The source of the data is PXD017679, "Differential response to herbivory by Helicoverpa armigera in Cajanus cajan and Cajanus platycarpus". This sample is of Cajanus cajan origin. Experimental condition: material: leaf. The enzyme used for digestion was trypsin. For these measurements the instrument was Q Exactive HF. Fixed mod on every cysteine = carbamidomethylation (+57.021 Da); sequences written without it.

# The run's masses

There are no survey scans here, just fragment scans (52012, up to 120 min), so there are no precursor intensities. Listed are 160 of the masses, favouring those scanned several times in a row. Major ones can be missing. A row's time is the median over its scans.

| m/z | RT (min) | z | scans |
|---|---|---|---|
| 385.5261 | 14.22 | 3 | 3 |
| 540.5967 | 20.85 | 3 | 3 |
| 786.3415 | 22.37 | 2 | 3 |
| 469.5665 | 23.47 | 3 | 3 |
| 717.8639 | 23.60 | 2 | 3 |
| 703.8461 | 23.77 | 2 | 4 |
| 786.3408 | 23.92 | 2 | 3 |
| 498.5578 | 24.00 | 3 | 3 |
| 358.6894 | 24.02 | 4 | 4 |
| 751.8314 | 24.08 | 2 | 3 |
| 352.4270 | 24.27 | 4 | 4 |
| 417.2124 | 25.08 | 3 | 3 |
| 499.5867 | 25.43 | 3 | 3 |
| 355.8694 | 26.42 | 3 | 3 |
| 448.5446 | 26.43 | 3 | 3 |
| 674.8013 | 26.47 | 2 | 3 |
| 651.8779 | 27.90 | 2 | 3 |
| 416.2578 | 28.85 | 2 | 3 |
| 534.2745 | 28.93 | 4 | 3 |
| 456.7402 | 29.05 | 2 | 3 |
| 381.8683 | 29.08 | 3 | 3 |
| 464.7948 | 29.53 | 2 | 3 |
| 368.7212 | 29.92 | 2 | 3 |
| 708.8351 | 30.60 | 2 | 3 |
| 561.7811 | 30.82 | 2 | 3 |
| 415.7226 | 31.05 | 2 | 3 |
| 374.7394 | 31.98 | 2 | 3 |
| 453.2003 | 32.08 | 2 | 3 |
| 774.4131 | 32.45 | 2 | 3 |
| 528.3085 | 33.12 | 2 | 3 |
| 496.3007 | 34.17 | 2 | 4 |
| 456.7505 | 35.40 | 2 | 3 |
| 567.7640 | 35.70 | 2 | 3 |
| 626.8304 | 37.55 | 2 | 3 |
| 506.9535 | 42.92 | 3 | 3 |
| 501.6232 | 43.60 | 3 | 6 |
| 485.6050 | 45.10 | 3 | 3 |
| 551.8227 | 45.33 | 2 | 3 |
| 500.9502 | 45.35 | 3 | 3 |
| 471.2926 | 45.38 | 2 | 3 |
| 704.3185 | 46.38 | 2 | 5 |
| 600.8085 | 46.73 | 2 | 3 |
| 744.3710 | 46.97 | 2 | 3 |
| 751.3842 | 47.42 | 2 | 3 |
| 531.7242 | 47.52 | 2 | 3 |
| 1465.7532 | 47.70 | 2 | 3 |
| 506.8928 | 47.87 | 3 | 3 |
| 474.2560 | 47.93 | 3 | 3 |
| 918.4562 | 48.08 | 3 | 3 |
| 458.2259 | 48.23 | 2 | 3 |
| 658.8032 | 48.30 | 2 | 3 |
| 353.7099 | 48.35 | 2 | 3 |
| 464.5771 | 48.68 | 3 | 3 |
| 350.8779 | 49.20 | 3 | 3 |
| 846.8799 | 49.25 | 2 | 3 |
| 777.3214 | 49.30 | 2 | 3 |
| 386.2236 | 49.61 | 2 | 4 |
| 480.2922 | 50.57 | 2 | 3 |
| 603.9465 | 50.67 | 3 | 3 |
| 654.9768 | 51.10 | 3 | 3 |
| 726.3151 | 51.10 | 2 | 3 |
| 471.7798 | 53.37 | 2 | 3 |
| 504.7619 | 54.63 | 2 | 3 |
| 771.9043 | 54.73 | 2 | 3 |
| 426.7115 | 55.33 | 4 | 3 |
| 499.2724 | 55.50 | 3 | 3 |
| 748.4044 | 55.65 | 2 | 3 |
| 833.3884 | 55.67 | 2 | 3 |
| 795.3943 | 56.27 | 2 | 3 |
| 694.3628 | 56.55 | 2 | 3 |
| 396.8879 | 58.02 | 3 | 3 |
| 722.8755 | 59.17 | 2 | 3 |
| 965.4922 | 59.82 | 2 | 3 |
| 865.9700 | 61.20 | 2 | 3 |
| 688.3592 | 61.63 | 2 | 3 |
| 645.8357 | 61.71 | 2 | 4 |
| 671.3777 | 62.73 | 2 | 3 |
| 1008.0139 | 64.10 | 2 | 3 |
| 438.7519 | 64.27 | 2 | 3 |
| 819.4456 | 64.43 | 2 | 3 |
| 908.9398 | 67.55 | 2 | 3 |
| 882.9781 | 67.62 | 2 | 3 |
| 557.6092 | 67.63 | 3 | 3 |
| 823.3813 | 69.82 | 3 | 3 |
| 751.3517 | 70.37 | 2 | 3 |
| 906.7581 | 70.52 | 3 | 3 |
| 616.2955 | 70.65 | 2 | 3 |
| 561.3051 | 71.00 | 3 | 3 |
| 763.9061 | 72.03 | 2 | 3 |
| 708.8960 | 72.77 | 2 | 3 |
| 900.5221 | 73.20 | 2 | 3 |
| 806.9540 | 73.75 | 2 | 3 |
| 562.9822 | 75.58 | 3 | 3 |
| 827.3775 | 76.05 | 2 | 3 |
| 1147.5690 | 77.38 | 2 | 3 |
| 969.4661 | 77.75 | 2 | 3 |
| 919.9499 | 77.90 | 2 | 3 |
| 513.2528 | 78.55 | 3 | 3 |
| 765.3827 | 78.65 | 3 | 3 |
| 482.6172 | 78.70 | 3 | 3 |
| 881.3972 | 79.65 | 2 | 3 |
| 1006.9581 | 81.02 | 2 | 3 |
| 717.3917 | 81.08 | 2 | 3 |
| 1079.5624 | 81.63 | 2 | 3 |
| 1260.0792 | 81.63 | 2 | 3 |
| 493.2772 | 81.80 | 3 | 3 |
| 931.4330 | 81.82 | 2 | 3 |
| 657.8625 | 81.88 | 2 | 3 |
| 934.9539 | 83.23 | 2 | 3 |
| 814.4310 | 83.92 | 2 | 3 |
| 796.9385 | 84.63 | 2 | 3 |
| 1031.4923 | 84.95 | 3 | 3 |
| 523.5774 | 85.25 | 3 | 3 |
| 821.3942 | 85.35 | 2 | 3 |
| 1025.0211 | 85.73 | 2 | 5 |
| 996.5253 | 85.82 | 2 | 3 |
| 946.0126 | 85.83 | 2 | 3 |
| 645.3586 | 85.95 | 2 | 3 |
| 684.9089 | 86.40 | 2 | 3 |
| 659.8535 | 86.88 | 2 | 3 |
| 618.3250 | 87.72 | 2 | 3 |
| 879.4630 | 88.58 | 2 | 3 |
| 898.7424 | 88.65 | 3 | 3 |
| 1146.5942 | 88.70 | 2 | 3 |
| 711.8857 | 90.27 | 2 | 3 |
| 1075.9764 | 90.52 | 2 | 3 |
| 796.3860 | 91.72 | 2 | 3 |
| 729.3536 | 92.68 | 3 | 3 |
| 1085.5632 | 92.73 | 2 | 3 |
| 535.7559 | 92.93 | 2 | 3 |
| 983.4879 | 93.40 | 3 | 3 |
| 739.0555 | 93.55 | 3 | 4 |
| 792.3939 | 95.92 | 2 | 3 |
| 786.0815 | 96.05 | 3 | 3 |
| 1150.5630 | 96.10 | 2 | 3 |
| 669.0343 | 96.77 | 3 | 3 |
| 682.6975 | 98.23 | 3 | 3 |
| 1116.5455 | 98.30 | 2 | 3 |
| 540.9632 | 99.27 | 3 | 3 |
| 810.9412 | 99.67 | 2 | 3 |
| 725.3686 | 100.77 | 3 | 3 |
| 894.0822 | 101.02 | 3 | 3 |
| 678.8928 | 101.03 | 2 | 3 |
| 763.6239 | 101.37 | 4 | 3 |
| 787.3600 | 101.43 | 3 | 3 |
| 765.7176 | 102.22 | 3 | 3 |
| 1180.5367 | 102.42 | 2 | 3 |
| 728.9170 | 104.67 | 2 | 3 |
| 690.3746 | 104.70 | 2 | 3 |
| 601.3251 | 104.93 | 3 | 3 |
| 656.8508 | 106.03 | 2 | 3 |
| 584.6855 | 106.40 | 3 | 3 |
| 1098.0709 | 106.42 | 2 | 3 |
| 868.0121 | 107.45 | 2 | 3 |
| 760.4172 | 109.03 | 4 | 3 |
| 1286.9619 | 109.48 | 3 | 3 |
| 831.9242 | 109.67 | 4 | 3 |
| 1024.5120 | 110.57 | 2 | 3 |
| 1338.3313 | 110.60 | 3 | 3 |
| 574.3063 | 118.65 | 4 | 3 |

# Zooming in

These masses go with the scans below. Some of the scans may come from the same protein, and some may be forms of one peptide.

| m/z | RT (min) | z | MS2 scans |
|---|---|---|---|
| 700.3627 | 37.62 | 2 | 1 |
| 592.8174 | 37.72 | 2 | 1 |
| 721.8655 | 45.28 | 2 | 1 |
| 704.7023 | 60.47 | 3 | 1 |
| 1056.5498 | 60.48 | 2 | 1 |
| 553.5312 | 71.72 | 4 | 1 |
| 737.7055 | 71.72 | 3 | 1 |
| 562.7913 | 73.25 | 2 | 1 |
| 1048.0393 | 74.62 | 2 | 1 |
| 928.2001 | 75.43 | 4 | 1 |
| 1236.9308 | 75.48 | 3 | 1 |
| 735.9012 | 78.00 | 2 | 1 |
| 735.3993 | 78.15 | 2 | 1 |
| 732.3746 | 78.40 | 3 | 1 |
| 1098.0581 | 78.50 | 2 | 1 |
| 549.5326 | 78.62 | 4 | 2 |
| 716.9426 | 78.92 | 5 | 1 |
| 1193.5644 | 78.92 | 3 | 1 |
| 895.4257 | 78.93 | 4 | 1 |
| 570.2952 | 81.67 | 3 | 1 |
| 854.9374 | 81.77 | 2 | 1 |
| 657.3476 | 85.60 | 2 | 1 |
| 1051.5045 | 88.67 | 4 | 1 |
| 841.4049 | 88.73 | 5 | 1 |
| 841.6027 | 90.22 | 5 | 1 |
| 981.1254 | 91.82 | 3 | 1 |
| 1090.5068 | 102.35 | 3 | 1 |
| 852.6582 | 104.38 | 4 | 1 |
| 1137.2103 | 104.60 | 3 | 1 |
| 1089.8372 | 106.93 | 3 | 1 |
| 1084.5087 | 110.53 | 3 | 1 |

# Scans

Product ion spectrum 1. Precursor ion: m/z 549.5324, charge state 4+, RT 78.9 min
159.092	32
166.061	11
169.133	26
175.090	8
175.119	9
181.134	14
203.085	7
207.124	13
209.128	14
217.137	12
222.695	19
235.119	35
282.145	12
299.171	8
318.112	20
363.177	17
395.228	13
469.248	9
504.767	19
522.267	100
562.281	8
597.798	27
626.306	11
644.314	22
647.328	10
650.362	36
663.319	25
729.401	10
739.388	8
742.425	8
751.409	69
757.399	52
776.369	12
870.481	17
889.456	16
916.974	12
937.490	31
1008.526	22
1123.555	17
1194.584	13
Candidates, best first:
#1 GAPHPPSLLMADAWTKPYSR | firm, 99%
From: Glycine cleavage system P protein (KK1_004834, A0A151TYW0)
Annotation:
y1: 175.119
y4: 522.267
y5: 650.362
y6: 751.409
y7: 937.490
y7++: 469.248
y8: 1008.526
y8++: 504.767
y9: 1123.555
y9++: 562.281
y10: 1194.584
y10++: 597.798
y11++: 663.319
y16++: 916.974
b4: 363.177
b7: 644.314
b8: 757.399
b9: 870.481
b7-H2O: 626.306
b8-H2O: 739.388
a8: 729.401
internal MA-CO: 175.090
internal MA: 203.085
internal PH-CO: 207.124
internal PH: 235.119
internal PPS: 282.145
internal MAD: 318.112
internal PPSL: 395.228
immonium W: 159.092

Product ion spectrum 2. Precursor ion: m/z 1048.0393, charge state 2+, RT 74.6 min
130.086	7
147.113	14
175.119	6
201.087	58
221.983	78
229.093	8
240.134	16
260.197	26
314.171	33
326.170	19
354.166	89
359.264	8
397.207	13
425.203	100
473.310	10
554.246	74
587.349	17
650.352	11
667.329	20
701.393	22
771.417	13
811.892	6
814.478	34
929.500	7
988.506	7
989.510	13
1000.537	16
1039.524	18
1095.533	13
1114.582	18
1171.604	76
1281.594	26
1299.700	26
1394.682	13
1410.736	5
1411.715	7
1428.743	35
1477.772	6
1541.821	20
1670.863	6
Candidates, best first:
#1 [Gln->pyro-Glu]-QEIAEIEKGNADINNNVLK | firm, 99%
From: Glycine cleavage system P protein (KK1_004834, A0A151TYW0)
Annotation:
y1: 147.113
y2: 260.197
y3: 359.264
y4: 473.310
y5: 587.349
y6: 701.393
y7: 814.478
y8: 929.500
y9: 1000.537
y10: 1114.582
y11: 1171.604
y12: 1299.700
y12++: 650.352
y13: 1428.743
y14: 1541.821
y14++: 771.417
y15: 1670.863
b3: 354.166
b4: 425.203
b5: 554.246
b6: 667.329
b10: 1095.533
b12: 1281.594
b13: 1394.682
b15++: 811.892
y1-NH3: 130.086
y13-H2O: 1410.736
y13-NH3: 1411.715
a3: 326.170
a4: 397.207
prec-NH3++: 1039.524
internal AE: 201.087
internal NN: 229.093
internal EIA: 314.171

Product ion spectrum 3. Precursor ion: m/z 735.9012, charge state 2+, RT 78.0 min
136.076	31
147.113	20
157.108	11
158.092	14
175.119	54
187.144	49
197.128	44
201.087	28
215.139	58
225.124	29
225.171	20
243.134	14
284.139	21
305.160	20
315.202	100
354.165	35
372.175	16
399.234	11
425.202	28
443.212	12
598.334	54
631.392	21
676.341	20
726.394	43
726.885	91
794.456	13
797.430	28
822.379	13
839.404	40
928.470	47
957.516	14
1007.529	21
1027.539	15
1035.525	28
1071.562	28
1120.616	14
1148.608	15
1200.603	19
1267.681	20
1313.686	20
Candidates, best first:
#1 RLENYYPVLFR picked at isotope +1 | firm, 99%
From: Glycine cleavage system P protein (KK1_004834, A0A151TYW0)
Annotation:
y1: 175.119
y5: 631.392
y6: 794.456
y7: 957.516
y8: 1071.562
y9: 1200.603
y10: 1313.686
b3: 399.234
b5: 676.341
b6: 839.404
b8: 1035.525
b9: 1148.608
y1-H2O: 157.108
y1-NH3: 158.092
y2-NH3: 305.160
b6-NH3: 822.379
a8: 1007.529
a9: 1120.616
prec-H2O++: 726.394
prec-NH3++: 726.885
internal PV: 197.128
internal LE-CO: 215.139
internal LE-H2O: 225.124
internal LE: 243.134
immonium Y: 136.076

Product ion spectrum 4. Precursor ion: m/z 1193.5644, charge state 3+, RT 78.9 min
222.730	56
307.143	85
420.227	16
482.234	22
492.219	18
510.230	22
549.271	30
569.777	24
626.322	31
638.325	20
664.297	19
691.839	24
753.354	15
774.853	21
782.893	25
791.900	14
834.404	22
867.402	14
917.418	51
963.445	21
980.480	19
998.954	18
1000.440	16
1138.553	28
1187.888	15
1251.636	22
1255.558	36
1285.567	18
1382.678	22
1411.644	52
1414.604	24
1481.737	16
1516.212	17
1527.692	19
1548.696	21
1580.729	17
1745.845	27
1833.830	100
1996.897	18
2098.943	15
Candidates, best first:
#1 AAETHKDNLSALMVTYPSTHGVYEEGIDEICK | firm, 99%
From: Glycine cleavage system P protein (KK1_004834, A0A151TYW0)
Annotation:
y2: 307.143
y3: 420.227
y4: 549.271
y5: 664.297
y7: 834.404
y8: 963.445
y10: 1255.558
y12: 1411.644
y13: 1548.696
y13++: 774.853
y16: 1833.830
y16++: 917.418
y17: 1996.897
y17++: 998.954
b5: 510.230
b6: 638.325
b7: 753.354
b8: 867.402
b9: 980.480
b11: 1138.553
b11++: 569.777
b12: 1251.636
b12++: 626.322
b13: 1382.678
b13++: 691.839
b14: 1481.737
b15++: 791.900
b16: 1745.845
b5-H2O: 492.219
b15-H2O++: 782.893
a5: 482.234
prec-NH3+++: 1187.888

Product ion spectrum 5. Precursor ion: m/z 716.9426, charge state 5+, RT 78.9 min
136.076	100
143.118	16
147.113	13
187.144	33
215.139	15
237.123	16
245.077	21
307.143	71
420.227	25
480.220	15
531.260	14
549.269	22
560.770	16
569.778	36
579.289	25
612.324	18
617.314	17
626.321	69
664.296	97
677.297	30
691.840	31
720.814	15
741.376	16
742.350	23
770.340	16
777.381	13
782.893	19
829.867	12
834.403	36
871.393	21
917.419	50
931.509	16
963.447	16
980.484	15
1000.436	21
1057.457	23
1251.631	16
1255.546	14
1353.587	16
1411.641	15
Candidates, best first:
#1 AAETHKDNLSALMVTYPSTHGVYEEGIDEICK picked at isotope +2 | firm, 99%
From: Glycine cleavage system P protein (KK1_004834, A0A151TYW0)
Annotation:
y1: 147.113
y2: 307.143
y3: 420.227
y4: 549.269
y5: 664.296
y6: 777.381
y7: 834.403
y8: 963.447
y10: 1255.546
y12: 1411.641
y16++: 917.419
b9: 980.484
b11++: 569.778
b12: 1251.631
b12++: 626.321
b13++: 691.840
b14++: 741.376
y4-H2O: 531.260
b11-H2O++: 560.770
b12-H2O++: 617.314
b15-H2O++: 782.893
internal DE: 245.077
internal PSTHG: 480.220
internal PSTHGV: 579.289
immonium Y: 136.076

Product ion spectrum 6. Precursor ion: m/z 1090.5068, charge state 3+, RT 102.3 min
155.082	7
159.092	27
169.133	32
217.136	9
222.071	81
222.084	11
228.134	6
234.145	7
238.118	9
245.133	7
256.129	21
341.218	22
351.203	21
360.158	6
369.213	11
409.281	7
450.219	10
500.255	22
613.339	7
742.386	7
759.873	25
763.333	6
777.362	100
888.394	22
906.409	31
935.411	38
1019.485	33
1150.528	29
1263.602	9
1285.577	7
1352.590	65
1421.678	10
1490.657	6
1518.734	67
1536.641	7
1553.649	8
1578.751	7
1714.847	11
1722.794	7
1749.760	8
Candidates, best first:
#1 LMDYGFHAPTM[Oxidation]SWPVPGTLMIEPTESESK picked at isotope +2 | good, 85%
#2 something unlisted | speculative, 15%
From: Glycine cleavage system P protein (KK1_004834, A0A151TYW0)
Annotation:
y2: 234.145
y4: 450.219
y7: 777.362
y8: 906.409
y9: 1019.485
y10: 1150.528
y11: 1263.602
y13: 1421.678
y14: 1518.734
y14++: 759.873
y16: 1714.847
b2: 245.133
b3: 360.158
b8: 935.411
b13: 1553.649
b15: 1749.760
y8-H2O: 888.394
a2: 217.136
internal PG: 155.082
internal PGT-H2O: 238.118
internal PGT: 256.129
internal PVPG: 351.203
internal PGTL: 369.213
internal PGTLM: 500.255
internal PGTLMI: 613.339
immonium W: 159.092

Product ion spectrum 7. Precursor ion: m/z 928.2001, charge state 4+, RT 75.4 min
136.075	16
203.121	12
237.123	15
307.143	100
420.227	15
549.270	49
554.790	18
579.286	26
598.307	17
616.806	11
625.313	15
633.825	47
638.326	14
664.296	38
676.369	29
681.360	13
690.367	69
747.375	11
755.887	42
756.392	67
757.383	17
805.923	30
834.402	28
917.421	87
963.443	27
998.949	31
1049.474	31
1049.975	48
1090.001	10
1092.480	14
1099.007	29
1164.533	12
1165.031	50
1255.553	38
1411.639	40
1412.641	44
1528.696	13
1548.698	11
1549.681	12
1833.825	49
Candidates, best first:
#1 KAAETHKDNLSALMVTYPSTHGVYEEGIDEICK picked at isotope +3 | firm, 99%
From: Glycine cleavage system P protein (KK1_004834, A0A151TYW0)
Annotation:
y2: 307.143
y3: 420.227
y4: 549.270
y5: 664.296
y7: 834.402
y8: 963.443
y9: 1092.480
y10: 1255.553
y12: 1411.639
y13: 1548.698
y16: 1833.825
y16++: 917.421
y17++: 998.949
y18++: 1049.474
y19++: 1099.007
y20++: 1164.533
b6: 638.326
b10++: 554.790
b11++: 598.307
b12++: 633.825
b13++: 690.367
b14++: 755.887
y19-H2O++: 1090.001
b13-H2O++: 681.360
b14-NH3++: 747.375
internal PSTHGV: 579.286
immonium Y: 136.075
b14++ iso1: 756.392
y18++ iso1: 1049.975
y20++ iso1: 1165.031
y12 iso1: 1412.641

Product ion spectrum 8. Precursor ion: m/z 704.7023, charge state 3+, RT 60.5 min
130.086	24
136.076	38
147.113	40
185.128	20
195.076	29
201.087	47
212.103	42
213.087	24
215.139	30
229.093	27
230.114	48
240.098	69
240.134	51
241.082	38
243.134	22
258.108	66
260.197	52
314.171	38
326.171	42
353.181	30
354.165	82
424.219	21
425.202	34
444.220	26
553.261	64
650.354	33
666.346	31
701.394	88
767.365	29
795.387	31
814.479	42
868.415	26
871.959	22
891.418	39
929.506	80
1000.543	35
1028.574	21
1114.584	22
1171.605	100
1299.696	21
Relative to scan 2, this peptide measures about 17.02 Da heavier. Recurring here: scan 2's y6, y7, y8, y9, y10, y11, y12 and y12++.
Candidates, best first:
#1 QEIAEIEKGNADINNNVLK | firm, 99%
From: Glycine cleavage system P protein (KK1_004834, A0A151TYW0)
Annotation:
y1: 147.113
y2: 260.197
y6: 701.394
y7: 814.479
y8: 929.506
y9: 1000.543
y10: 1114.584
y11: 1171.605
y12: 1299.696
y12++: 650.354
b2: 258.108
y1-NH3: 130.086
b2-H2O: 240.098
b2-NH3: 241.082
b3-H2O: 353.181
b3-NH3: 354.165
b4-H2O: 424.219
b4-NH3: 425.202
b5-H2O: 553.261
b6-H2O: 666.346
b7-H2O: 795.387
b16-H2O++: 868.415
a2: 230.114
internal IA: 185.128
internal AE: 201.087
internal EI-CO: 215.139
internal NN: 229.093
internal EI: 243.134
internal EIA: 314.171

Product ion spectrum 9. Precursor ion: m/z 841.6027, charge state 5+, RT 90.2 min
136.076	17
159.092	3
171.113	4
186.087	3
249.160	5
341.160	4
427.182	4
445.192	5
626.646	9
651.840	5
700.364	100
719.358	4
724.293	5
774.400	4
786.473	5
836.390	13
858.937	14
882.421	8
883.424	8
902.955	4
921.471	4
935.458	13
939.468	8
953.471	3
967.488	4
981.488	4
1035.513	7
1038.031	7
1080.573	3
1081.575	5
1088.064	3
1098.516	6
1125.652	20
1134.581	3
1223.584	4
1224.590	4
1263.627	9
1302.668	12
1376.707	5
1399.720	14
Candidates, best first:
#1 IIHDN[Deamidated]GGQVYMDGANMNAQVGLTSPGWIGADVCHLNLHK | tentative, 50%
#2 something unlisted | tentative, 50%
From: Glycine cleavage system P protein (KK1_004834, A0A151TYW0), if the peptide is right
Annotation:
y7: 921.471
y11: 1263.627
y12: 1376.707
y15++: 858.937
y19++: 1038.031
b8: 836.390
b9: 935.458
b10: 1098.516
internal PGW: 341.160
immonium Y: 136.076
immonium W: 159.092

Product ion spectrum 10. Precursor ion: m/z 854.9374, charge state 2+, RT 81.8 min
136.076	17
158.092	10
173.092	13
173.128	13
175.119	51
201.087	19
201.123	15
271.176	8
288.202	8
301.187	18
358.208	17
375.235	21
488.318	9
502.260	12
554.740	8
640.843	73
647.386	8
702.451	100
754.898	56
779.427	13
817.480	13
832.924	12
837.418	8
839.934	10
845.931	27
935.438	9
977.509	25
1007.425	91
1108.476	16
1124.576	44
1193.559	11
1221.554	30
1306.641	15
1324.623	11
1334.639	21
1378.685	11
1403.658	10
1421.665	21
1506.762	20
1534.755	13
Candidates, best first:
#1 AELDRFCDTLISIR | firm, 99%
From: Glycine cleavage system P protein (KK1_004834, A0A151TYW0)
Annotation:
y1: 175.119
y2: 288.202
y3: 375.235
y4: 488.318
y6: 702.451
y7: 817.480
y8: 977.509
y9: 1124.576
y10++: 640.843
y12++: 754.898
b2: 201.087
b8: 1007.425
b9: 1108.476
b9++: 554.740
b10: 1221.554
b11: 1334.639
b12: 1421.665
b13: 1534.755
y1-NH3: 158.092
y2-NH3: 271.176
y3-NH3: 358.208
y11-NH3: 1378.685
b12-H2O: 1403.658
a2: 173.092
a10: 1193.559
a11: 1306.641
a13: 1506.762
prec-H2O++: 845.931
internal IS-CO: 173.128
internal IS: 201.123

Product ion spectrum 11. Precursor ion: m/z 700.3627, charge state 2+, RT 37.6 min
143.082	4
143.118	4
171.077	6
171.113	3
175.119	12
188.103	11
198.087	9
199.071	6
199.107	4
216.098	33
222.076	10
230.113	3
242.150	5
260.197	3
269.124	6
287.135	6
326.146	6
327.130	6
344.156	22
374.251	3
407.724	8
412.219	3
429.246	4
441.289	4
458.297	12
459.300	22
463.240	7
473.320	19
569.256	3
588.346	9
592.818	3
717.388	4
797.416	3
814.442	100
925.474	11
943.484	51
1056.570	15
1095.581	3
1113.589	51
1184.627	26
Candidates, best first:
#1 NTAGIEPEDVAKR | firm, 99%
From: Glycine cleavage system P protein (KK1_004834, A0A151TYW0)
Annotation:
y1: 175.119
y3: 374.251
y4: 473.320
y5: 588.346
y6: 717.388
y7: 814.442
y7++: 407.724
y8: 943.484
y9: 1056.570
y10: 1113.589
y11: 1184.627
y11++: 592.818
b2: 216.098
b3: 287.135
b4: 344.156
y7-NH3: 797.416
y8-H2O: 925.474
y8-H2O++: 463.240
y10-H2O: 1095.581
b2-H2O: 198.087
b2-NH3: 199.071
b3-H2O: 269.124
b4-H2O: 326.146
b4-NH3: 327.130
b6-NH3: 569.256
a2: 188.103
internal GI-CO: 143.118
internal GI: 171.113
internal TAG: 230.113
internal AGI: 242.150

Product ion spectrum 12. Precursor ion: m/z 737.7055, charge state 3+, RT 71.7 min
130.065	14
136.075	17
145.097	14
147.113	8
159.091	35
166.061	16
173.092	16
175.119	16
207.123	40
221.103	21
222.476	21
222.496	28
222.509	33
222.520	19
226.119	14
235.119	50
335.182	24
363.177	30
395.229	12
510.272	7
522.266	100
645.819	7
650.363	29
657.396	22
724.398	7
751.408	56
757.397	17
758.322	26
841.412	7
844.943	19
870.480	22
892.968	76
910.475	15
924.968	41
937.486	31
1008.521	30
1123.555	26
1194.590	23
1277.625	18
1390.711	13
Against scan 1, the neutral mass is about 15.99 Da heavier. The peaks in common include scan 1's y1, y4, y5, y6, y7, y8, y9 and y10. Moved by the same mass, divided by the ion's charge: scan 1's y16++ to 924.968.
Candidates, best first:
#1 GAPHPPSLLM[Oxidation]ADAWTKPYSR | firm, 99%
From: Glycine cleavage system P protein (KK1_004834, A0A151TYW0)
Annotation:
y1: 175.119
y4: 522.266
y5: 650.363
y6: 751.408
y7: 937.486
y8: 1008.521
y9: 1123.555
y10: 1194.590
y16++: 924.968
b3: 226.119
b4: 363.177
b8: 757.397
b9: 870.480
y11-CH4SO: 1277.625
y12-CH4SO: 1390.711
y16-CH4SO++: 892.968
a4: 335.182
internal PH-CO: 207.123
internal PH: 235.119
internal PPSL: 395.229
immonium Y: 136.075
immonium W: 159.091

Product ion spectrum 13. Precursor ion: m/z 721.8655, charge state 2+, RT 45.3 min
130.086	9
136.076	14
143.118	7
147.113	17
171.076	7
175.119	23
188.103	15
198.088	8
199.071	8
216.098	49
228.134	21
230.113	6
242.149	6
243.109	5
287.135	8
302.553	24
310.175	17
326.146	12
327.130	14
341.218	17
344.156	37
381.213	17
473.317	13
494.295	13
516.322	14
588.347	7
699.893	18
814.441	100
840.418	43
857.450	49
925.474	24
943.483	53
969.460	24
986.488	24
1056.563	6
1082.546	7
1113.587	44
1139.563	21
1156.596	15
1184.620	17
Candidates, best first: no peptide assigned

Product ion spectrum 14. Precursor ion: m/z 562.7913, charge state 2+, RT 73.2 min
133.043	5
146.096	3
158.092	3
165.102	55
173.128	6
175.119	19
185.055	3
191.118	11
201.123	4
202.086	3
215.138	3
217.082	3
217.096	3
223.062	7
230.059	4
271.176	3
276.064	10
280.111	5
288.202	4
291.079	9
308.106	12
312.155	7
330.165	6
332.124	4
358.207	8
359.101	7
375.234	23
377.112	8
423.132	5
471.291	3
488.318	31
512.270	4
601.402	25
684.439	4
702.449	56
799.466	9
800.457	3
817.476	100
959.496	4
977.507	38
Relative to scan 10, the neutral mass is about 584.29 Da lighter. Recurring here: scan 10's y1, y2, y3, y4, y6, y7 and y8. Moved by the same mass: scan 10's b8 to 423.132 (b3 here).
Candidates, best first:
#1 FCDTLISIR | firm, 99%
From: Glycine cleavage system P protein (KK1_004834, A0A151TYW0)
Annotation:
y1: 175.119
y2: 288.202
y3: 375.234
y4: 488.318
y5: 601.402
y6: 702.449
y7: 817.476
y8: 977.507
b2: 308.106
b3: 423.132
y1-NH3: 158.092
y2-NH3: 271.176
y3-NH3: 358.207
y4-NH3: 471.291
y6-H2O: 684.439
y7-H2O: 799.466
y7-NH3: 800.457
y8-H2O: 959.496
a2: 280.111
internal IS-CO: 173.128
internal IS: 201.123
internal TL: 215.138
internal DT: 217.082
internal CD: 276.064
internal DTL-H2O: 312.155
internal DTL: 330.165
internal CDT-H2O: 359.101
internal CDT: 377.112
immonium C(cam): 133.043

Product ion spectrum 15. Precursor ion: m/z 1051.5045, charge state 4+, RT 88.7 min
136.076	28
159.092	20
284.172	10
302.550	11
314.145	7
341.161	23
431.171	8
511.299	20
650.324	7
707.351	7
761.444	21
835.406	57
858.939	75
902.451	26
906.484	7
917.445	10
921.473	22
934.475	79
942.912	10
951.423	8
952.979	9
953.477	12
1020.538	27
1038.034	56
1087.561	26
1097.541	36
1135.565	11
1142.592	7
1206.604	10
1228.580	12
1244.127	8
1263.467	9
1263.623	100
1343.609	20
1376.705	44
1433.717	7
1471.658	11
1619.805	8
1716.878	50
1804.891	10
Candidates, best first:
#1 IIHDNGGQVYMDGANMNAQVGLTSPGWIGADVCHLNLHK | firm, 99%
From: Glycine cleavage system P protein (KK1_004834, A0A151TYW0)
Annotation:
y2: 284.172
y4: 511.299
y6: 761.444
y7: 921.473
y8: 1020.538
y9: 1135.565
y10: 1206.604
y11: 1263.623
y12: 1376.705
y14: 1619.805
y15: 1716.878
y15++: 858.939
y16++: 902.451
y17++: 952.979
y19++: 1038.034
y20++: 1087.561
y23++: 1244.127
b6: 650.324
b7: 707.351
b8: 835.406
b9: 934.475
b10: 1097.541
b11: 1228.580
b12: 1343.609
b14: 1471.658
b18++: 951.423
y21-H2O++: 1142.592
b9-NH3: 917.445
b18-NH3++: 942.912
a9: 906.484
internal NAQ: 314.145
internal PGW: 341.161
internal ANMN: 431.171
immonium Y: 136.076
immonium W: 159.092
y17++ iso1: 953.477

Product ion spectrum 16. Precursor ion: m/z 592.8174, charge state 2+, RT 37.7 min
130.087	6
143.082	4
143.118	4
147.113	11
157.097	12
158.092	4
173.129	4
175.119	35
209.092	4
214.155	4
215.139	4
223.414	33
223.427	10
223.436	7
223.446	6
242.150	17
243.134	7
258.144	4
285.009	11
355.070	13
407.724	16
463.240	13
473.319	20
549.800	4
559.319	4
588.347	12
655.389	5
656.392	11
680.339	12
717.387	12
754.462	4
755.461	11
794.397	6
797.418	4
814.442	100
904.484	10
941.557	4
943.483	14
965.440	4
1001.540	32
Relative to scan 11, this peptide measures about 215.09 Da lighter. The peaks in common include scan 11's y1, y4, y5, y6, y7, y7++ and y8.
Candidates, best first:
#1 AGIEPEDVAKR | firm, 99%
From: Glycine cleavage system P protein (KK1_004834, A0A151TYW0)
Annotation:
y1: 175.119
y4: 473.319
y5: 588.347
y6: 717.387
y7: 814.442
y7++: 407.724
y8: 943.483
b3: 242.150
y1-NH3: 158.092
y7-NH3: 797.418
y8-H2O++: 463.240
a3: 214.155
internal IE-CO: 215.139
internal IE: 243.134

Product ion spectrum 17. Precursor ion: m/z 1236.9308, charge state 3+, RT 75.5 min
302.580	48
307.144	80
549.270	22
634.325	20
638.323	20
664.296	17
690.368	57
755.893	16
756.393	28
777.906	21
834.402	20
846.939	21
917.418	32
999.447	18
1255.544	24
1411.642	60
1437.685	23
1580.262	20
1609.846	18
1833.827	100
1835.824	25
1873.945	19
Candidates, best first:
#1 KAAETHKDNLSALMVTYPSTHGVYEEGIDEICK picked at isotope +2 | good, 90%
From: Glycine cleavage system P protein (KK1_004834, A0A151TYW0)
Annotation:
y2: 307.144
y4: 549.270
y5: 664.296
y7: 834.402
y10: 1255.544
y12: 1411.642
y16: 1833.827
y16++: 917.418
b6: 638.323
b13++: 690.368
b14++: 755.893
b15: 1609.846
b17: 1873.945
b16-H2O++: 846.939
b14++ iso1: 756.393

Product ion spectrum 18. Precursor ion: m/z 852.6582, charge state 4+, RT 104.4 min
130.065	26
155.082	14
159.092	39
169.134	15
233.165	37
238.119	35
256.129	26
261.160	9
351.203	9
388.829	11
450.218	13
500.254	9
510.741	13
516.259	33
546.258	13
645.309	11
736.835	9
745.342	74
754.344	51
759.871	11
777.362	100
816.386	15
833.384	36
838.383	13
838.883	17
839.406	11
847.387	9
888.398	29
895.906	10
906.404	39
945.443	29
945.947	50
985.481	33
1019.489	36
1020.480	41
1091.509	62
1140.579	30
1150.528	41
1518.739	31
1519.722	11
Candidates, best first:
#1 RLMDYGFHAPTMSWPVPGTLMIEPTESESK | good, 90%
From: Glycine cleavage system P protein (KK1_004834, A0A151TYW0)
Annotation:
y4: 450.218
y7: 777.362
y8: 906.404
y9: 1019.489
y10: 1150.528
y14: 1518.739
y14++: 759.871
b4: 516.259
b8: 1020.480
b8++: 510.741
b9: 1091.509
b9++: 546.258
b11++: 645.309
b13++: 754.344
b14++: 847.387
b15++: 895.906
b16++: 945.443
y8-H2O: 888.398
y18-H2O++: 985.481
b13-H2O++: 745.342
b14-H2O++: 838.383
internal PG: 155.082
internal PGT-H2O: 238.119
internal PGT: 256.129
internal PVPG: 351.203
internal PGTLM: 500.254
immonium W: 159.092
b14-H2O++ iso1: 838.883
b16++ iso1: 945.947

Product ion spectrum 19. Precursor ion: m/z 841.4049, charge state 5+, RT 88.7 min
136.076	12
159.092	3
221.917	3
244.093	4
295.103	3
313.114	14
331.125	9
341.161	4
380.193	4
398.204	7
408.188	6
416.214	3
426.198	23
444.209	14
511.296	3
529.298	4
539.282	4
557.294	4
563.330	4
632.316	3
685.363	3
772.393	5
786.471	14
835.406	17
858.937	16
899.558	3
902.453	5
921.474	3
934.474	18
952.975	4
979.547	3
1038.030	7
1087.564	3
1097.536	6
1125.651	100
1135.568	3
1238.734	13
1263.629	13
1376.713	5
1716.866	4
Same neutral mass as scan 15, in a different charge state and at about the same time. The peaks in common include that scan's y11, y12, y15, y15++, y16++, y17++, y19++ and y20++.
Candidates, best first:
#1 IIHDNGGQVYMDGANMNAQVGLTSPGWIGADVCHLNLHK | good, 90%
From: Glycine cleavage system P protein (KK1_004834, A0A151TYW0)
Annotation:
y4: 511.296
y7: 921.474
y9: 1135.568
y11: 1263.629
y11++: 632.316
y12: 1376.713
y15: 1716.866
y15++: 858.937
y16++: 902.453
y17++: 952.975
y19++: 1038.030
y20++: 1087.564
b8: 835.406
b9: 934.474
b10: 1097.536
internal DGA: 244.093
internal PGW: 341.161
immonium Y: 136.076
immonium W: 159.092

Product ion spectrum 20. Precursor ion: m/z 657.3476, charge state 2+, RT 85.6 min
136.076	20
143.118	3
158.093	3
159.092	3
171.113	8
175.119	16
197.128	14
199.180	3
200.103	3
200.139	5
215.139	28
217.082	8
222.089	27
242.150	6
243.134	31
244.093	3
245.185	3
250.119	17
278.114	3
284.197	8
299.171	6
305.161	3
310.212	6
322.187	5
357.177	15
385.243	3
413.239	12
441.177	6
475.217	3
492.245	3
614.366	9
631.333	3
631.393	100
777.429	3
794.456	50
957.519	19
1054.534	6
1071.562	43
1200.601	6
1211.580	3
Candidates, best first:
#1 LENYYPVLFR | firm, 99%
From: Glycine cleavage system P protein (KK1_004834, A0A151TYW0)
Annotation:
y1: 175.119
y2: 322.187
y5: 631.393
y6: 794.456
y7: 957.519
y8: 1071.562
y9: 1200.601
b2: 243.134
b3: 357.177
y1-NH3: 158.093
y2-NH3: 305.161
y5-NH3: 614.366
y6-NH3: 777.429
y8-NH3: 1054.534
a2: 215.139
internal PV: 197.128
internal EN: 244.093
internal NY-CO: 250.119
internal NY: 278.114
internal PVL: 310.212
internal NYY: 441.177
immonium Y: 136.076

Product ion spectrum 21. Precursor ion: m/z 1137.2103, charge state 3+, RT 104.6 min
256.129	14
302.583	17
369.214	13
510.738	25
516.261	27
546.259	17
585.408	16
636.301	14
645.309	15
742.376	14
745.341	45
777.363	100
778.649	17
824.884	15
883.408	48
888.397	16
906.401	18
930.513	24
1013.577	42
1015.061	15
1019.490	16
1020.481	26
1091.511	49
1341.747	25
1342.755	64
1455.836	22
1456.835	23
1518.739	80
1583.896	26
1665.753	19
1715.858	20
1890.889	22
Candidates, best first:
#1 RLMDYGFHAPTMSWPVPGTLMIEPTESESK picked at isotope +2 | good, 90%
From: Glycine cleavage system P protein (KK1_004834, A0A151TYW0)
Annotation:
y7: 777.363
y8: 906.401
y9: 1019.490
y14: 1518.739
b4: 516.261
b7: 883.408
b8: 1020.481
b8++: 510.738
b9: 1091.511
b9++: 546.259
b11++: 645.309
y8-H2O: 888.397
b11-H2O++: 636.301
b13-H2O++: 745.341
internal PGT: 256.129
internal PGTL: 369.214

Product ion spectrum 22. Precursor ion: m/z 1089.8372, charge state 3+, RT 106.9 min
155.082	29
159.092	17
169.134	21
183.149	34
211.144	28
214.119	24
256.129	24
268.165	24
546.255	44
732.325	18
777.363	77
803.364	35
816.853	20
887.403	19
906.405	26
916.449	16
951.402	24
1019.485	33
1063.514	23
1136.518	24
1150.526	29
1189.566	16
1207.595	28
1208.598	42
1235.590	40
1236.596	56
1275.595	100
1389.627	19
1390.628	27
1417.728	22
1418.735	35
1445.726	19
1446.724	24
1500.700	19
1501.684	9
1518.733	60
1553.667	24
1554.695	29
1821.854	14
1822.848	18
Compared with scan 18, the neutral mass is about 140.11 Da lighter. The peaks in common include that scan's y7, y8, y9, y10 and y14. Shifted by that mass: scan 18's b9 to 951.402 (b8 here).
Candidates, best first:
#1 LM[Oxidation]DYGFHAPTMSWPVPGTLMIEPTESESK | good, 90%
From: Glycine cleavage system P protein (KK1_004834, A0A151TYW0)
Annotation:
y7: 777.363
y8: 906.405
y9: 1019.485
y10: 1150.526
y14: 1518.733
b8: 951.402
b13: 1553.667
b8-CH4SO: 887.403
b14-H2O++: 816.853
internal PGT: 256.129
immonium W: 159.092
Probably co-isolated: QLRPYMESMVPLPGIYDPDFIAANQEDR, charge 3, m/z 1089.19; its peaks: y6 732.325, y7 803.364, y8 916.449, y9 1063.514, b9 1136.518, b10 1235.590, y11 1275.595, y12 1390.628, b12 1445.726

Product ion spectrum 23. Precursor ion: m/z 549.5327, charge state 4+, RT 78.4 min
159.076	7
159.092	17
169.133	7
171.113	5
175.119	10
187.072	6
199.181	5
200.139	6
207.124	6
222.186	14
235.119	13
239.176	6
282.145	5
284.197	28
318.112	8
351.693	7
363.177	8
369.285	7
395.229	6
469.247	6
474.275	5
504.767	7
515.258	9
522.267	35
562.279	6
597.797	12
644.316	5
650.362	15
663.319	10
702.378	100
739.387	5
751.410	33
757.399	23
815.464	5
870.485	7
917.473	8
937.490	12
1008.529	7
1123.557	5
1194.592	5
The same precursor as scan 1. Shared peaks include scan 1's y7++, y8, y8++, y9, y9++, y10, y10++ and y11++.
Candidates, best first:
#1 GAPHPPSLLMADAWTKPYSR | firm, 99%
From: Glycine cleavage system P protein (KK1_004834, A0A151TYW0)
Annotation:
y1: 175.119
y4: 522.267
y5: 650.362
y6: 751.410
y7: 937.490
y7++: 469.247
y8: 1008.529
y8++: 504.767
y9: 1123.557
y9++: 562.279
y10: 1194.592
y10++: 597.797
y11++: 663.319
b4: 363.177
b7: 644.316
b8: 757.399
b9: 870.485
b8-H2O: 739.387
internal AD-CO: 159.076
internal AD: 187.072
internal PH-CO: 207.124
internal PH: 235.119
internal PPS: 282.145
internal MAD: 318.112
internal PPSL: 395.229
immonium W: 159.092

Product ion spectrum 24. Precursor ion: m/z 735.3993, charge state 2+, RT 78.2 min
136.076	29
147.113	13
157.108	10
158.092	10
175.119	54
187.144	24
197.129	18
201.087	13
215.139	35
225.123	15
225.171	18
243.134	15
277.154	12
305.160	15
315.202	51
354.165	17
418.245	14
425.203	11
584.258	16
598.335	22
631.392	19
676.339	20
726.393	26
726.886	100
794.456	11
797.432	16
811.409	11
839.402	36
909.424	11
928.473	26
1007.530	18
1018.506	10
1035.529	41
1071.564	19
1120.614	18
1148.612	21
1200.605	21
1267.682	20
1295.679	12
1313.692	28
Relative to scan 20, this peptide measures about 156.10 Da heavier. Recurring here: that scan's y1, y5, y6, y8 and y9.
Candidates, best first:
#1 RLENYYPVLFR | firm, 99%
From: Glycine cleavage system P protein (KK1_004834, A0A151TYW0)
Annotation:
y1: 175.119
y5: 631.392
y6: 794.456
y8: 1071.564
y9: 1200.605
y10: 1313.692
b5: 676.339
b6: 839.402
b8: 1035.529
b9: 1148.612
b10: 1295.679
y1-H2O: 157.108
y1-NH3: 158.092
y2-NH3: 305.160
y3-NH3: 418.245
b8-NH3: 1018.506
a6: 811.409
a8: 1007.530
a9: 1120.614
a10: 1267.682
prec-H2O++: 726.393
prec-NH3++: 726.886
internal PV: 197.129
internal LE-CO: 215.139
internal LE-H2O: 225.123
internal LE: 243.134
immonium Y: 136.076

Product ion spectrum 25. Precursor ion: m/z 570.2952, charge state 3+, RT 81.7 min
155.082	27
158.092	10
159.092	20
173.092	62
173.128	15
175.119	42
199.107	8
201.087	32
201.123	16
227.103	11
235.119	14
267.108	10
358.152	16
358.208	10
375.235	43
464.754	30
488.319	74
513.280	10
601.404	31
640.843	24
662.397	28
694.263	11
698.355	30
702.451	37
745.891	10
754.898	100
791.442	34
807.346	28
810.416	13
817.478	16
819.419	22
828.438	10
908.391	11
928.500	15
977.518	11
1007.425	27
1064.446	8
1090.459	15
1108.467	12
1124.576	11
The same neutral mass as scan 10, in a different charge state and at about the same time. The peaks in common include that scan's y3, y4, y6, y7, y8, y9, y10++ and y12++.
Candidates, best first:
#1 AELDRFCDTLISIR | firm, 99%
From: Glycine cleavage system P protein (KK1_004834, A0A151TYW0)
Annotation:
y1: 175.119
y3: 375.235
y4: 488.319
y5: 601.404
y6: 702.451
y7: 817.478
y8: 977.518
y9: 1124.576
y10++: 640.843
y11++: 698.355
y12++: 754.898
y13++: 819.419
b2: 201.087
b8: 1007.425
b9: 1108.467
y1-NH3: 158.092
y3-NH3: 358.208
y12-H2O++: 745.891
y13-H2O++: 810.416
b9-H2O: 1090.459
a2: 173.092
internal IS-CO: 173.128
internal IS: 201.123

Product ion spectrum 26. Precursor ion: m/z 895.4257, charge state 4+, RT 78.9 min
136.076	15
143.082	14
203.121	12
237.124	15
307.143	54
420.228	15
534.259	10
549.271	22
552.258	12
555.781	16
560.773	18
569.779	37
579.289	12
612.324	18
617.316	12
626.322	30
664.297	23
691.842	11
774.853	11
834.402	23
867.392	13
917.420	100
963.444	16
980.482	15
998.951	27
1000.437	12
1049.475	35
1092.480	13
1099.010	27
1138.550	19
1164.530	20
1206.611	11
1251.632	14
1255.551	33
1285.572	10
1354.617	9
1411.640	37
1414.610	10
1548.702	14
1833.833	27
Same neutral mass as scan 4, in a different charge state and at about the same time. Shared peaks include that scan's y8, y10, y12, y13, y13++, y16, y16++ and y17++.
Candidates, best first:
#1 AAETHKDNLSALMVTYPSTHGVYEEGIDEICK | firm, 99%
From: Glycine cleavage system P protein (KK1_004834, A0A151TYW0)
Annotation:
y2: 307.143
y3: 420.228
y4: 549.271
y5: 664.297
y7: 834.402
y8: 963.444
y9: 1092.480
y10: 1255.551
y11: 1354.617
y12: 1411.640
y13: 1548.702
y13++: 774.853
y16: 1833.833
y16++: 917.420
y17++: 998.951
y18++: 1049.475
y19++: 1099.010
y20++: 1164.530
b2: 143.082
b8: 867.392
b9: 980.482
b10++: 534.259
b11: 1138.550
b11++: 569.779
b12: 1251.632
b12++: 626.322
b13++: 691.842
b11-H2O++: 560.773
b12-H2O++: 617.316
internal PSTHGV: 579.289
immonium Y: 136.076

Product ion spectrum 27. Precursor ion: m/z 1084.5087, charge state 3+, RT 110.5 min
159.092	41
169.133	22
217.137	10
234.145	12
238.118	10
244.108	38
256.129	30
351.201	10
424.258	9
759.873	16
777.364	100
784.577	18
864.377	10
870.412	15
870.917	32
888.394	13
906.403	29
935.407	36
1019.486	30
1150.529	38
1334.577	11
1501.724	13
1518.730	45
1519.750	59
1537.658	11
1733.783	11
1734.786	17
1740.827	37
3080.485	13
Against scan 22, this peptide measures about 15.99 Da lighter. Recurring here: scan 22's y7, y8, y9, y10 and y14. Moved by the same mass: scan 22's b8 to 935.407, b13 to 1537.658.
Candidates, best first:
#1 LMDYGFHAPTMSWPVPGTLMIEPTESESK | good, 90%
From: Glycine cleavage system P protein (KK1_004834, A0A151TYW0)
Annotation:
y2: 234.145
y7: 777.364
y8: 906.403
y9: 1019.486
y10: 1150.529
y14: 1518.730
y14++: 759.873
b7: 864.377
b8: 935.407
b13: 1537.658
b15: 1733.783
y8-H2O: 888.394
y14-NH3: 1501.724
a2: 217.137
internal PGT-H2O: 238.118
internal PGT: 256.129
internal PVPG: 351.201
immonium W: 159.092
b15 iso1: 1734.786

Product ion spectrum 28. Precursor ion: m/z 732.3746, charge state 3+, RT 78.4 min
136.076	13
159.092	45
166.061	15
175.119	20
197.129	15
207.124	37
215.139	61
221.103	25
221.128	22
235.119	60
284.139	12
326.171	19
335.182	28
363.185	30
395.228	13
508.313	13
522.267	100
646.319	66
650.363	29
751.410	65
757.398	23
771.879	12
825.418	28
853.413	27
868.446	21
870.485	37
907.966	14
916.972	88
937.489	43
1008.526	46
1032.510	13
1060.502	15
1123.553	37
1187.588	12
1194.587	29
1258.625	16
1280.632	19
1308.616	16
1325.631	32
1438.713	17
The same neutral mass as scan 23, in a different charge state and at about the same time. Recurring here: scan 23's y1, y4, y5, y6, y7, y8, y9 and y10.
Candidates, best first:
#1 GAPHPPSLLMADAWTKPYSR | firm, 99%
From: Glycine cleavage system P protein (KK1_004834, A0A151TYW0)
Annotation:
y1: 175.119
y4: 522.267
y5: 650.363
y6: 751.410
y7: 937.489
y8: 1008.526
y9: 1123.553
y10: 1194.587
y11: 1325.631
y12: 1438.713
y15++: 868.446
y16++: 916.972
b8: 757.398
b9: 870.485
b12: 1187.588
b13: 1258.625
y11-NH3: 1308.616
y16-H2O++: 907.966
internal PH-CO: 207.124
internal PH: 235.119
internal PPSL: 395.228
internal PPSLL: 508.313
immonium Y: 136.076
immonium W: 159.092

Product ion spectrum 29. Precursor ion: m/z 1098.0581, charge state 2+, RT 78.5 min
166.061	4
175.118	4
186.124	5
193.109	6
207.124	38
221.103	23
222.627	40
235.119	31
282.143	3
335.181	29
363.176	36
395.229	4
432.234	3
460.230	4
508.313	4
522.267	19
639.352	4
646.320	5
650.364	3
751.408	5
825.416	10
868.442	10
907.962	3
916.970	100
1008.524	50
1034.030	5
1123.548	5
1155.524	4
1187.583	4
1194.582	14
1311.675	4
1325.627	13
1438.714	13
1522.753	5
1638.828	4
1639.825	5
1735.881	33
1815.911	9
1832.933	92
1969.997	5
The same neutral mass as scan 23, in a different charge state and at about the same time. The peaks in common include that scan's b4, y1, y4, y5, y6, y8, y9 and y10.
Candidates, best first:
#1 GAPHPPSLLMADAWTKPYSR | firm, 99%
From: Glycine cleavage system P protein (KK1_004834, A0A151TYW0)
Annotation:
y1: 175.118
y4: 522.267
y5: 650.364
y6: 751.408
y8: 1008.524
y9: 1123.548
y10: 1194.582
y11: 1325.627
y12: 1438.714
y14: 1638.828
y15: 1735.881
y15++: 868.442
y16: 1832.933
y16++: 916.970
y17: 1969.997
y18++: 1034.030
b4: 363.176
b5: 460.230
b12: 1187.583
y16-NH3: 1815.911
y16-H2O++: 907.962
a4: 335.181
a5: 432.234
internal PH-CO: 207.124
internal PH: 235.119
internal PPS: 282.143
internal PPSL: 395.229
internal PPSLL: 508.313
internal PPSLLM: 639.352
y14 iso1: 1639.825

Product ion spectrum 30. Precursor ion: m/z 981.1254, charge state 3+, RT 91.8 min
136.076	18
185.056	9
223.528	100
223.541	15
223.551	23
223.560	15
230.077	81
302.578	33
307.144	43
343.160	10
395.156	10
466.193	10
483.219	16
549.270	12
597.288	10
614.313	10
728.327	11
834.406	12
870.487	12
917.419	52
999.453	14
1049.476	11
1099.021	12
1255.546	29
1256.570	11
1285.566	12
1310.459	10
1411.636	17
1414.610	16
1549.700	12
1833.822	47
Against scan 4, the neutral mass is about 637.32 Da lighter. The peaks in common include scan 4's y2, y4, y7, y10, y12, y16 and y16++. Moved by the same mass: that scan's b8 to 230.077 (b2 here), b9 to 343.160 (b3 here), b12 to 614.313 (b6 here).
Candidates, best first:
#1 DNLSALMVTYPSTHGVYEEGIDEICK | good, 90%
From: Glycine cleavage system P protein (KK1_004834, A0A151TYW0)
Annotation:
y2: 307.144
y4: 549.270
y7: 834.406
y10: 1255.546
y12: 1411.636
y16: 1833.822
y16++: 917.419
y18++: 1049.476
y19++: 1099.021
y22++: 1256.570
b2: 230.077
b3: 343.160
b6: 614.313
b5-H2O: 483.219
b6-NH3: 597.288
b7-NH3: 728.327
immonium Y: 136.076

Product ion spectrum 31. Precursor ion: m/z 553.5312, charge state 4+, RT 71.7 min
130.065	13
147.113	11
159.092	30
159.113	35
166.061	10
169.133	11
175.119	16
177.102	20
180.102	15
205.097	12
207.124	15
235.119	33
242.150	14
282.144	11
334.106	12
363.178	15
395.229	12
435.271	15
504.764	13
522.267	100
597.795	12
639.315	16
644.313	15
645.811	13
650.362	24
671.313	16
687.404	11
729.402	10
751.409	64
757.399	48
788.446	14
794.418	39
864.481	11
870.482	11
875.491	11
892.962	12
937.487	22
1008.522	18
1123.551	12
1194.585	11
The same neutral mass as scan 12, in a different charge state and at about the same time. Shared peaks include that scan's y1, y4, y5, y6, y7, y8, y9 and y10.
Candidates, best first:
#1 GAPHPPSLLM[Oxidation]ADAWTKPYSR | firm, 99%
From: Glycine cleavage system P protein (KK1_004834, A0A151TYW0)
Annotation:
y1: 175.119
y4: 522.267
y5: 650.362
y6: 751.409
y7: 937.487
y8: 1008.522
y8++: 504.764
y9: 1123.551
y10: 1194.585
y10++: 597.795
y11++: 671.313
b4: 363.178
b7: 644.313
b8: 757.399
b9: 870.482
y11-CH4SO++: 639.315
a8: 729.402
internal PH-CO: 207.124
internal PH: 235.119
internal PPS: 282.144
internal M[Oxidation]AD: 334.106
internal PPSL: 395.229
immonium W: 159.092

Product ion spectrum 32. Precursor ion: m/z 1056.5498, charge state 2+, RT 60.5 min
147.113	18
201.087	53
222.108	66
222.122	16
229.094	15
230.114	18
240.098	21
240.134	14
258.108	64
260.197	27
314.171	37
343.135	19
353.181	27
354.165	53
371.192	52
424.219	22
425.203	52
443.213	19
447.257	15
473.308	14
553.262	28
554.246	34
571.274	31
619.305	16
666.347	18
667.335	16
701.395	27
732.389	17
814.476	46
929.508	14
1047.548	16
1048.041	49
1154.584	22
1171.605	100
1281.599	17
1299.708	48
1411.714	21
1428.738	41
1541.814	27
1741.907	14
Same neutral mass as scan 8, in a different charge state and at about the same time. Recurring here: that scan's b2, y1, y2, y6, y7, y8, y11 and y12.
Candidates, best first:
#1 QEIAEIEKGNADINNNVLK | firm, 99%
From: Glycine cleavage system P protein (KK1_004834, A0A151TYW0)
Annotation:
y1: 147.113
y2: 260.197
y4: 473.308
y6: 701.395
y7: 814.476
y8: 929.508
y11: 1171.605
y12: 1299.708
y13: 1428.738
y14: 1541.814
y16: 1741.907
b2: 258.108
b3: 371.192
b5: 571.274
b13: 1411.714
y11-NH3: 1154.584
b2-H2O: 240.098
b3-H2O: 353.181
b3-NH3: 354.165
b4-H2O: 424.219
b4-NH3: 425.203
b5-H2O: 553.262
b5-NH3: 554.246
b6-H2O: 666.347
b6-NH3: 667.335
b12-NH3: 1281.599
a2: 230.114
prec-H2O++: 1047.548
prec-NH3++: 1048.041
internal AE: 201.087
internal NN: 229.094
internal EIA: 314.171
internal NNN: 343.135
internal EIAE: 443.213

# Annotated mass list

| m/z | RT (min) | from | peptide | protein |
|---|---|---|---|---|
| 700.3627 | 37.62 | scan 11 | NTAGIEPEDVAKR | Glycine cleavage system P protein (A0A151TYW0) |
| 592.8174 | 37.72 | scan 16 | AGIEPEDVAKR | Glycine cleavage system P protein (A0A151TYW0) |
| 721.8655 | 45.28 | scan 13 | unlabelled | - |
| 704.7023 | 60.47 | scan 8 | QEIAEIEKGNADINNNVLK | Glycine cleavage system P protein (A0A151TYW0) |
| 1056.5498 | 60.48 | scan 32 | QEIAEIEKGNADINNNVLK | Glycine cleavage system P protein (A0A151TYW0) |
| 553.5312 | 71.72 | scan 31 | GAPHPPSLLM[Oxidation]ADAWTKPYSR | Glycine cleavage system P protein (A0A151TYW0) |
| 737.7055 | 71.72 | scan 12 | GAPHPPSLLM[Oxidation]ADAWTKPYSR | Glycine cleavage system P protein (A0A151TYW0) |
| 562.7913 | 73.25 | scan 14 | FCDTLISIR | Glycine cleavage system P protein (A0A151TYW0) |
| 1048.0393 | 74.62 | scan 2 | [Gln->pyro-Glu]-QEIAEIEKGNADINNNVLK | Glycine cleavage system P protein (A0A151TYW0) |
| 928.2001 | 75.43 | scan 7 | KAAETHKDNLSALMVTYPSTHGVYEEGIDEICK picked at isotope +3 | Glycine cleavage system P protein (A0A151TYW0) |
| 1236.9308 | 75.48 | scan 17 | KAAETHKDNLSALMVTYPSTHGVYEEGIDEICK picked at isotope +2 | Glycine cleavage system P protein (A0A151TYW0) |
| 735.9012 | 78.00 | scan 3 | RLENYYPVLFR picked at isotope +1 | Glycine cleavage system P protein (A0A151TYW0) |
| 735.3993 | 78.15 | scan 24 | RLENYYPVLFR | Glycine cleavage system P protein (A0A151TYW0) |
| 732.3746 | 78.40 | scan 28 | GAPHPPSLLMADAWTKPYSR | Glycine cleavage system P protein (A0A151TYW0) |
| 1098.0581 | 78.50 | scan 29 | GAPHPPSLLMADAWTKPYSR | Glycine cleavage system P protein (A0A151TYW0) |
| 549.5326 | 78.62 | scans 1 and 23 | GAPHPPSLLMADAWTKPYSR | Glycine cleavage system P protein (A0A151TYW0) |
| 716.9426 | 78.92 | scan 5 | AAETHKDNLSALMVTYPSTHGVYEEGIDEICK picked at isotope +2 | Glycine cleavage system P protein (A0A151TYW0) |
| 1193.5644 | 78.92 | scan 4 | AAETHKDNLSALMVTYPSTHGVYEEGIDEICK | Glycine cleavage system P protein (A0A151TYW0) |
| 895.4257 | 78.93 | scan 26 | AAETHKDNLSALMVTYPSTHGVYEEGIDEICK | Glycine cleavage system P protein (A0A151TYW0) |
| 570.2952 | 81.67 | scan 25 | AELDRFCDTLISIR | Glycine cleavage system P protein (A0A151TYW0) |
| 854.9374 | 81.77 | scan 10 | AELDRFCDTLISIR | Glycine cleavage system P protein (A0A151TYW0) |
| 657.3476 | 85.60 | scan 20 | LENYYPVLFR | Glycine cleavage system P protein (A0A151TYW0) |
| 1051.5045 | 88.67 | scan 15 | IIHDNGGQVYMDGANMNAQVGLTSPGWIGADVCHLNLHK | Glycine cleavage system P protein (A0A151TYW0) |
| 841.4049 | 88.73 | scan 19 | IIHDNGGQVYMDGANMNAQVGLTSPGWIGADVCHLNLHK | Glycine cleavage system P protein (A0A151TYW0) |
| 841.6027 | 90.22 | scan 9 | IIHDN[Deamidated]GGQVYMDGANMNAQVGLTSPGWIGADVCHLNLHK (uncertain) | Glycine cleavage system P protein (A0A151TYW0), if the peptide is right |
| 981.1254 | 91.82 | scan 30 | DNLSALMVTYPSTHGVYEEGIDEICK | Glycine cleavage system P protein (A0A151TYW0) |
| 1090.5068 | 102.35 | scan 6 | LMDYGFHAPTM[Oxidation]SWPVPGTLMIEPTESESK picked at isotope +2 | Glycine cleavage system P protein (A0A151TYW0) |
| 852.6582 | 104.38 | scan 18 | RLMDYGFHAPTMSWPVPGTLMIEPTESESK | Glycine cleavage system P protein (A0A151TYW0) |
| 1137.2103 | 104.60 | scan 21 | RLMDYGFHAPTMSWPVPGTLMIEPTESESK picked at isotope +2 | Glycine cleavage system P protein (A0A151TYW0) |
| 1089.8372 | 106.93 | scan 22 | LM[Oxidation]DYGFHAPTMSWPVPGTLMIEPTESESK | Glycine cleavage system P protein (A0A151TYW0) |
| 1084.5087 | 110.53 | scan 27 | LMDYGFHAPTMSWPVPGTLMIEPTESESK | Glycine cleavage system P protein (A0A151TYW0) |

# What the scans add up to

- Scans 1, 2, 3, 4, 5, 6, 7, 8, 10, 11, 12, 14, 15, 16, 17, 18, 19, 20, 21, 22, 23, 24, 25, 26, 27, 28, 29, 30, 31 and 32: 14 peptides of Glycine cleavage system P protein (KK1_004834, A0A151TYW0). These scans cover residues 705-776, 868-878 and 897-991 of its 1041 residues. Scan 9 may belong here too.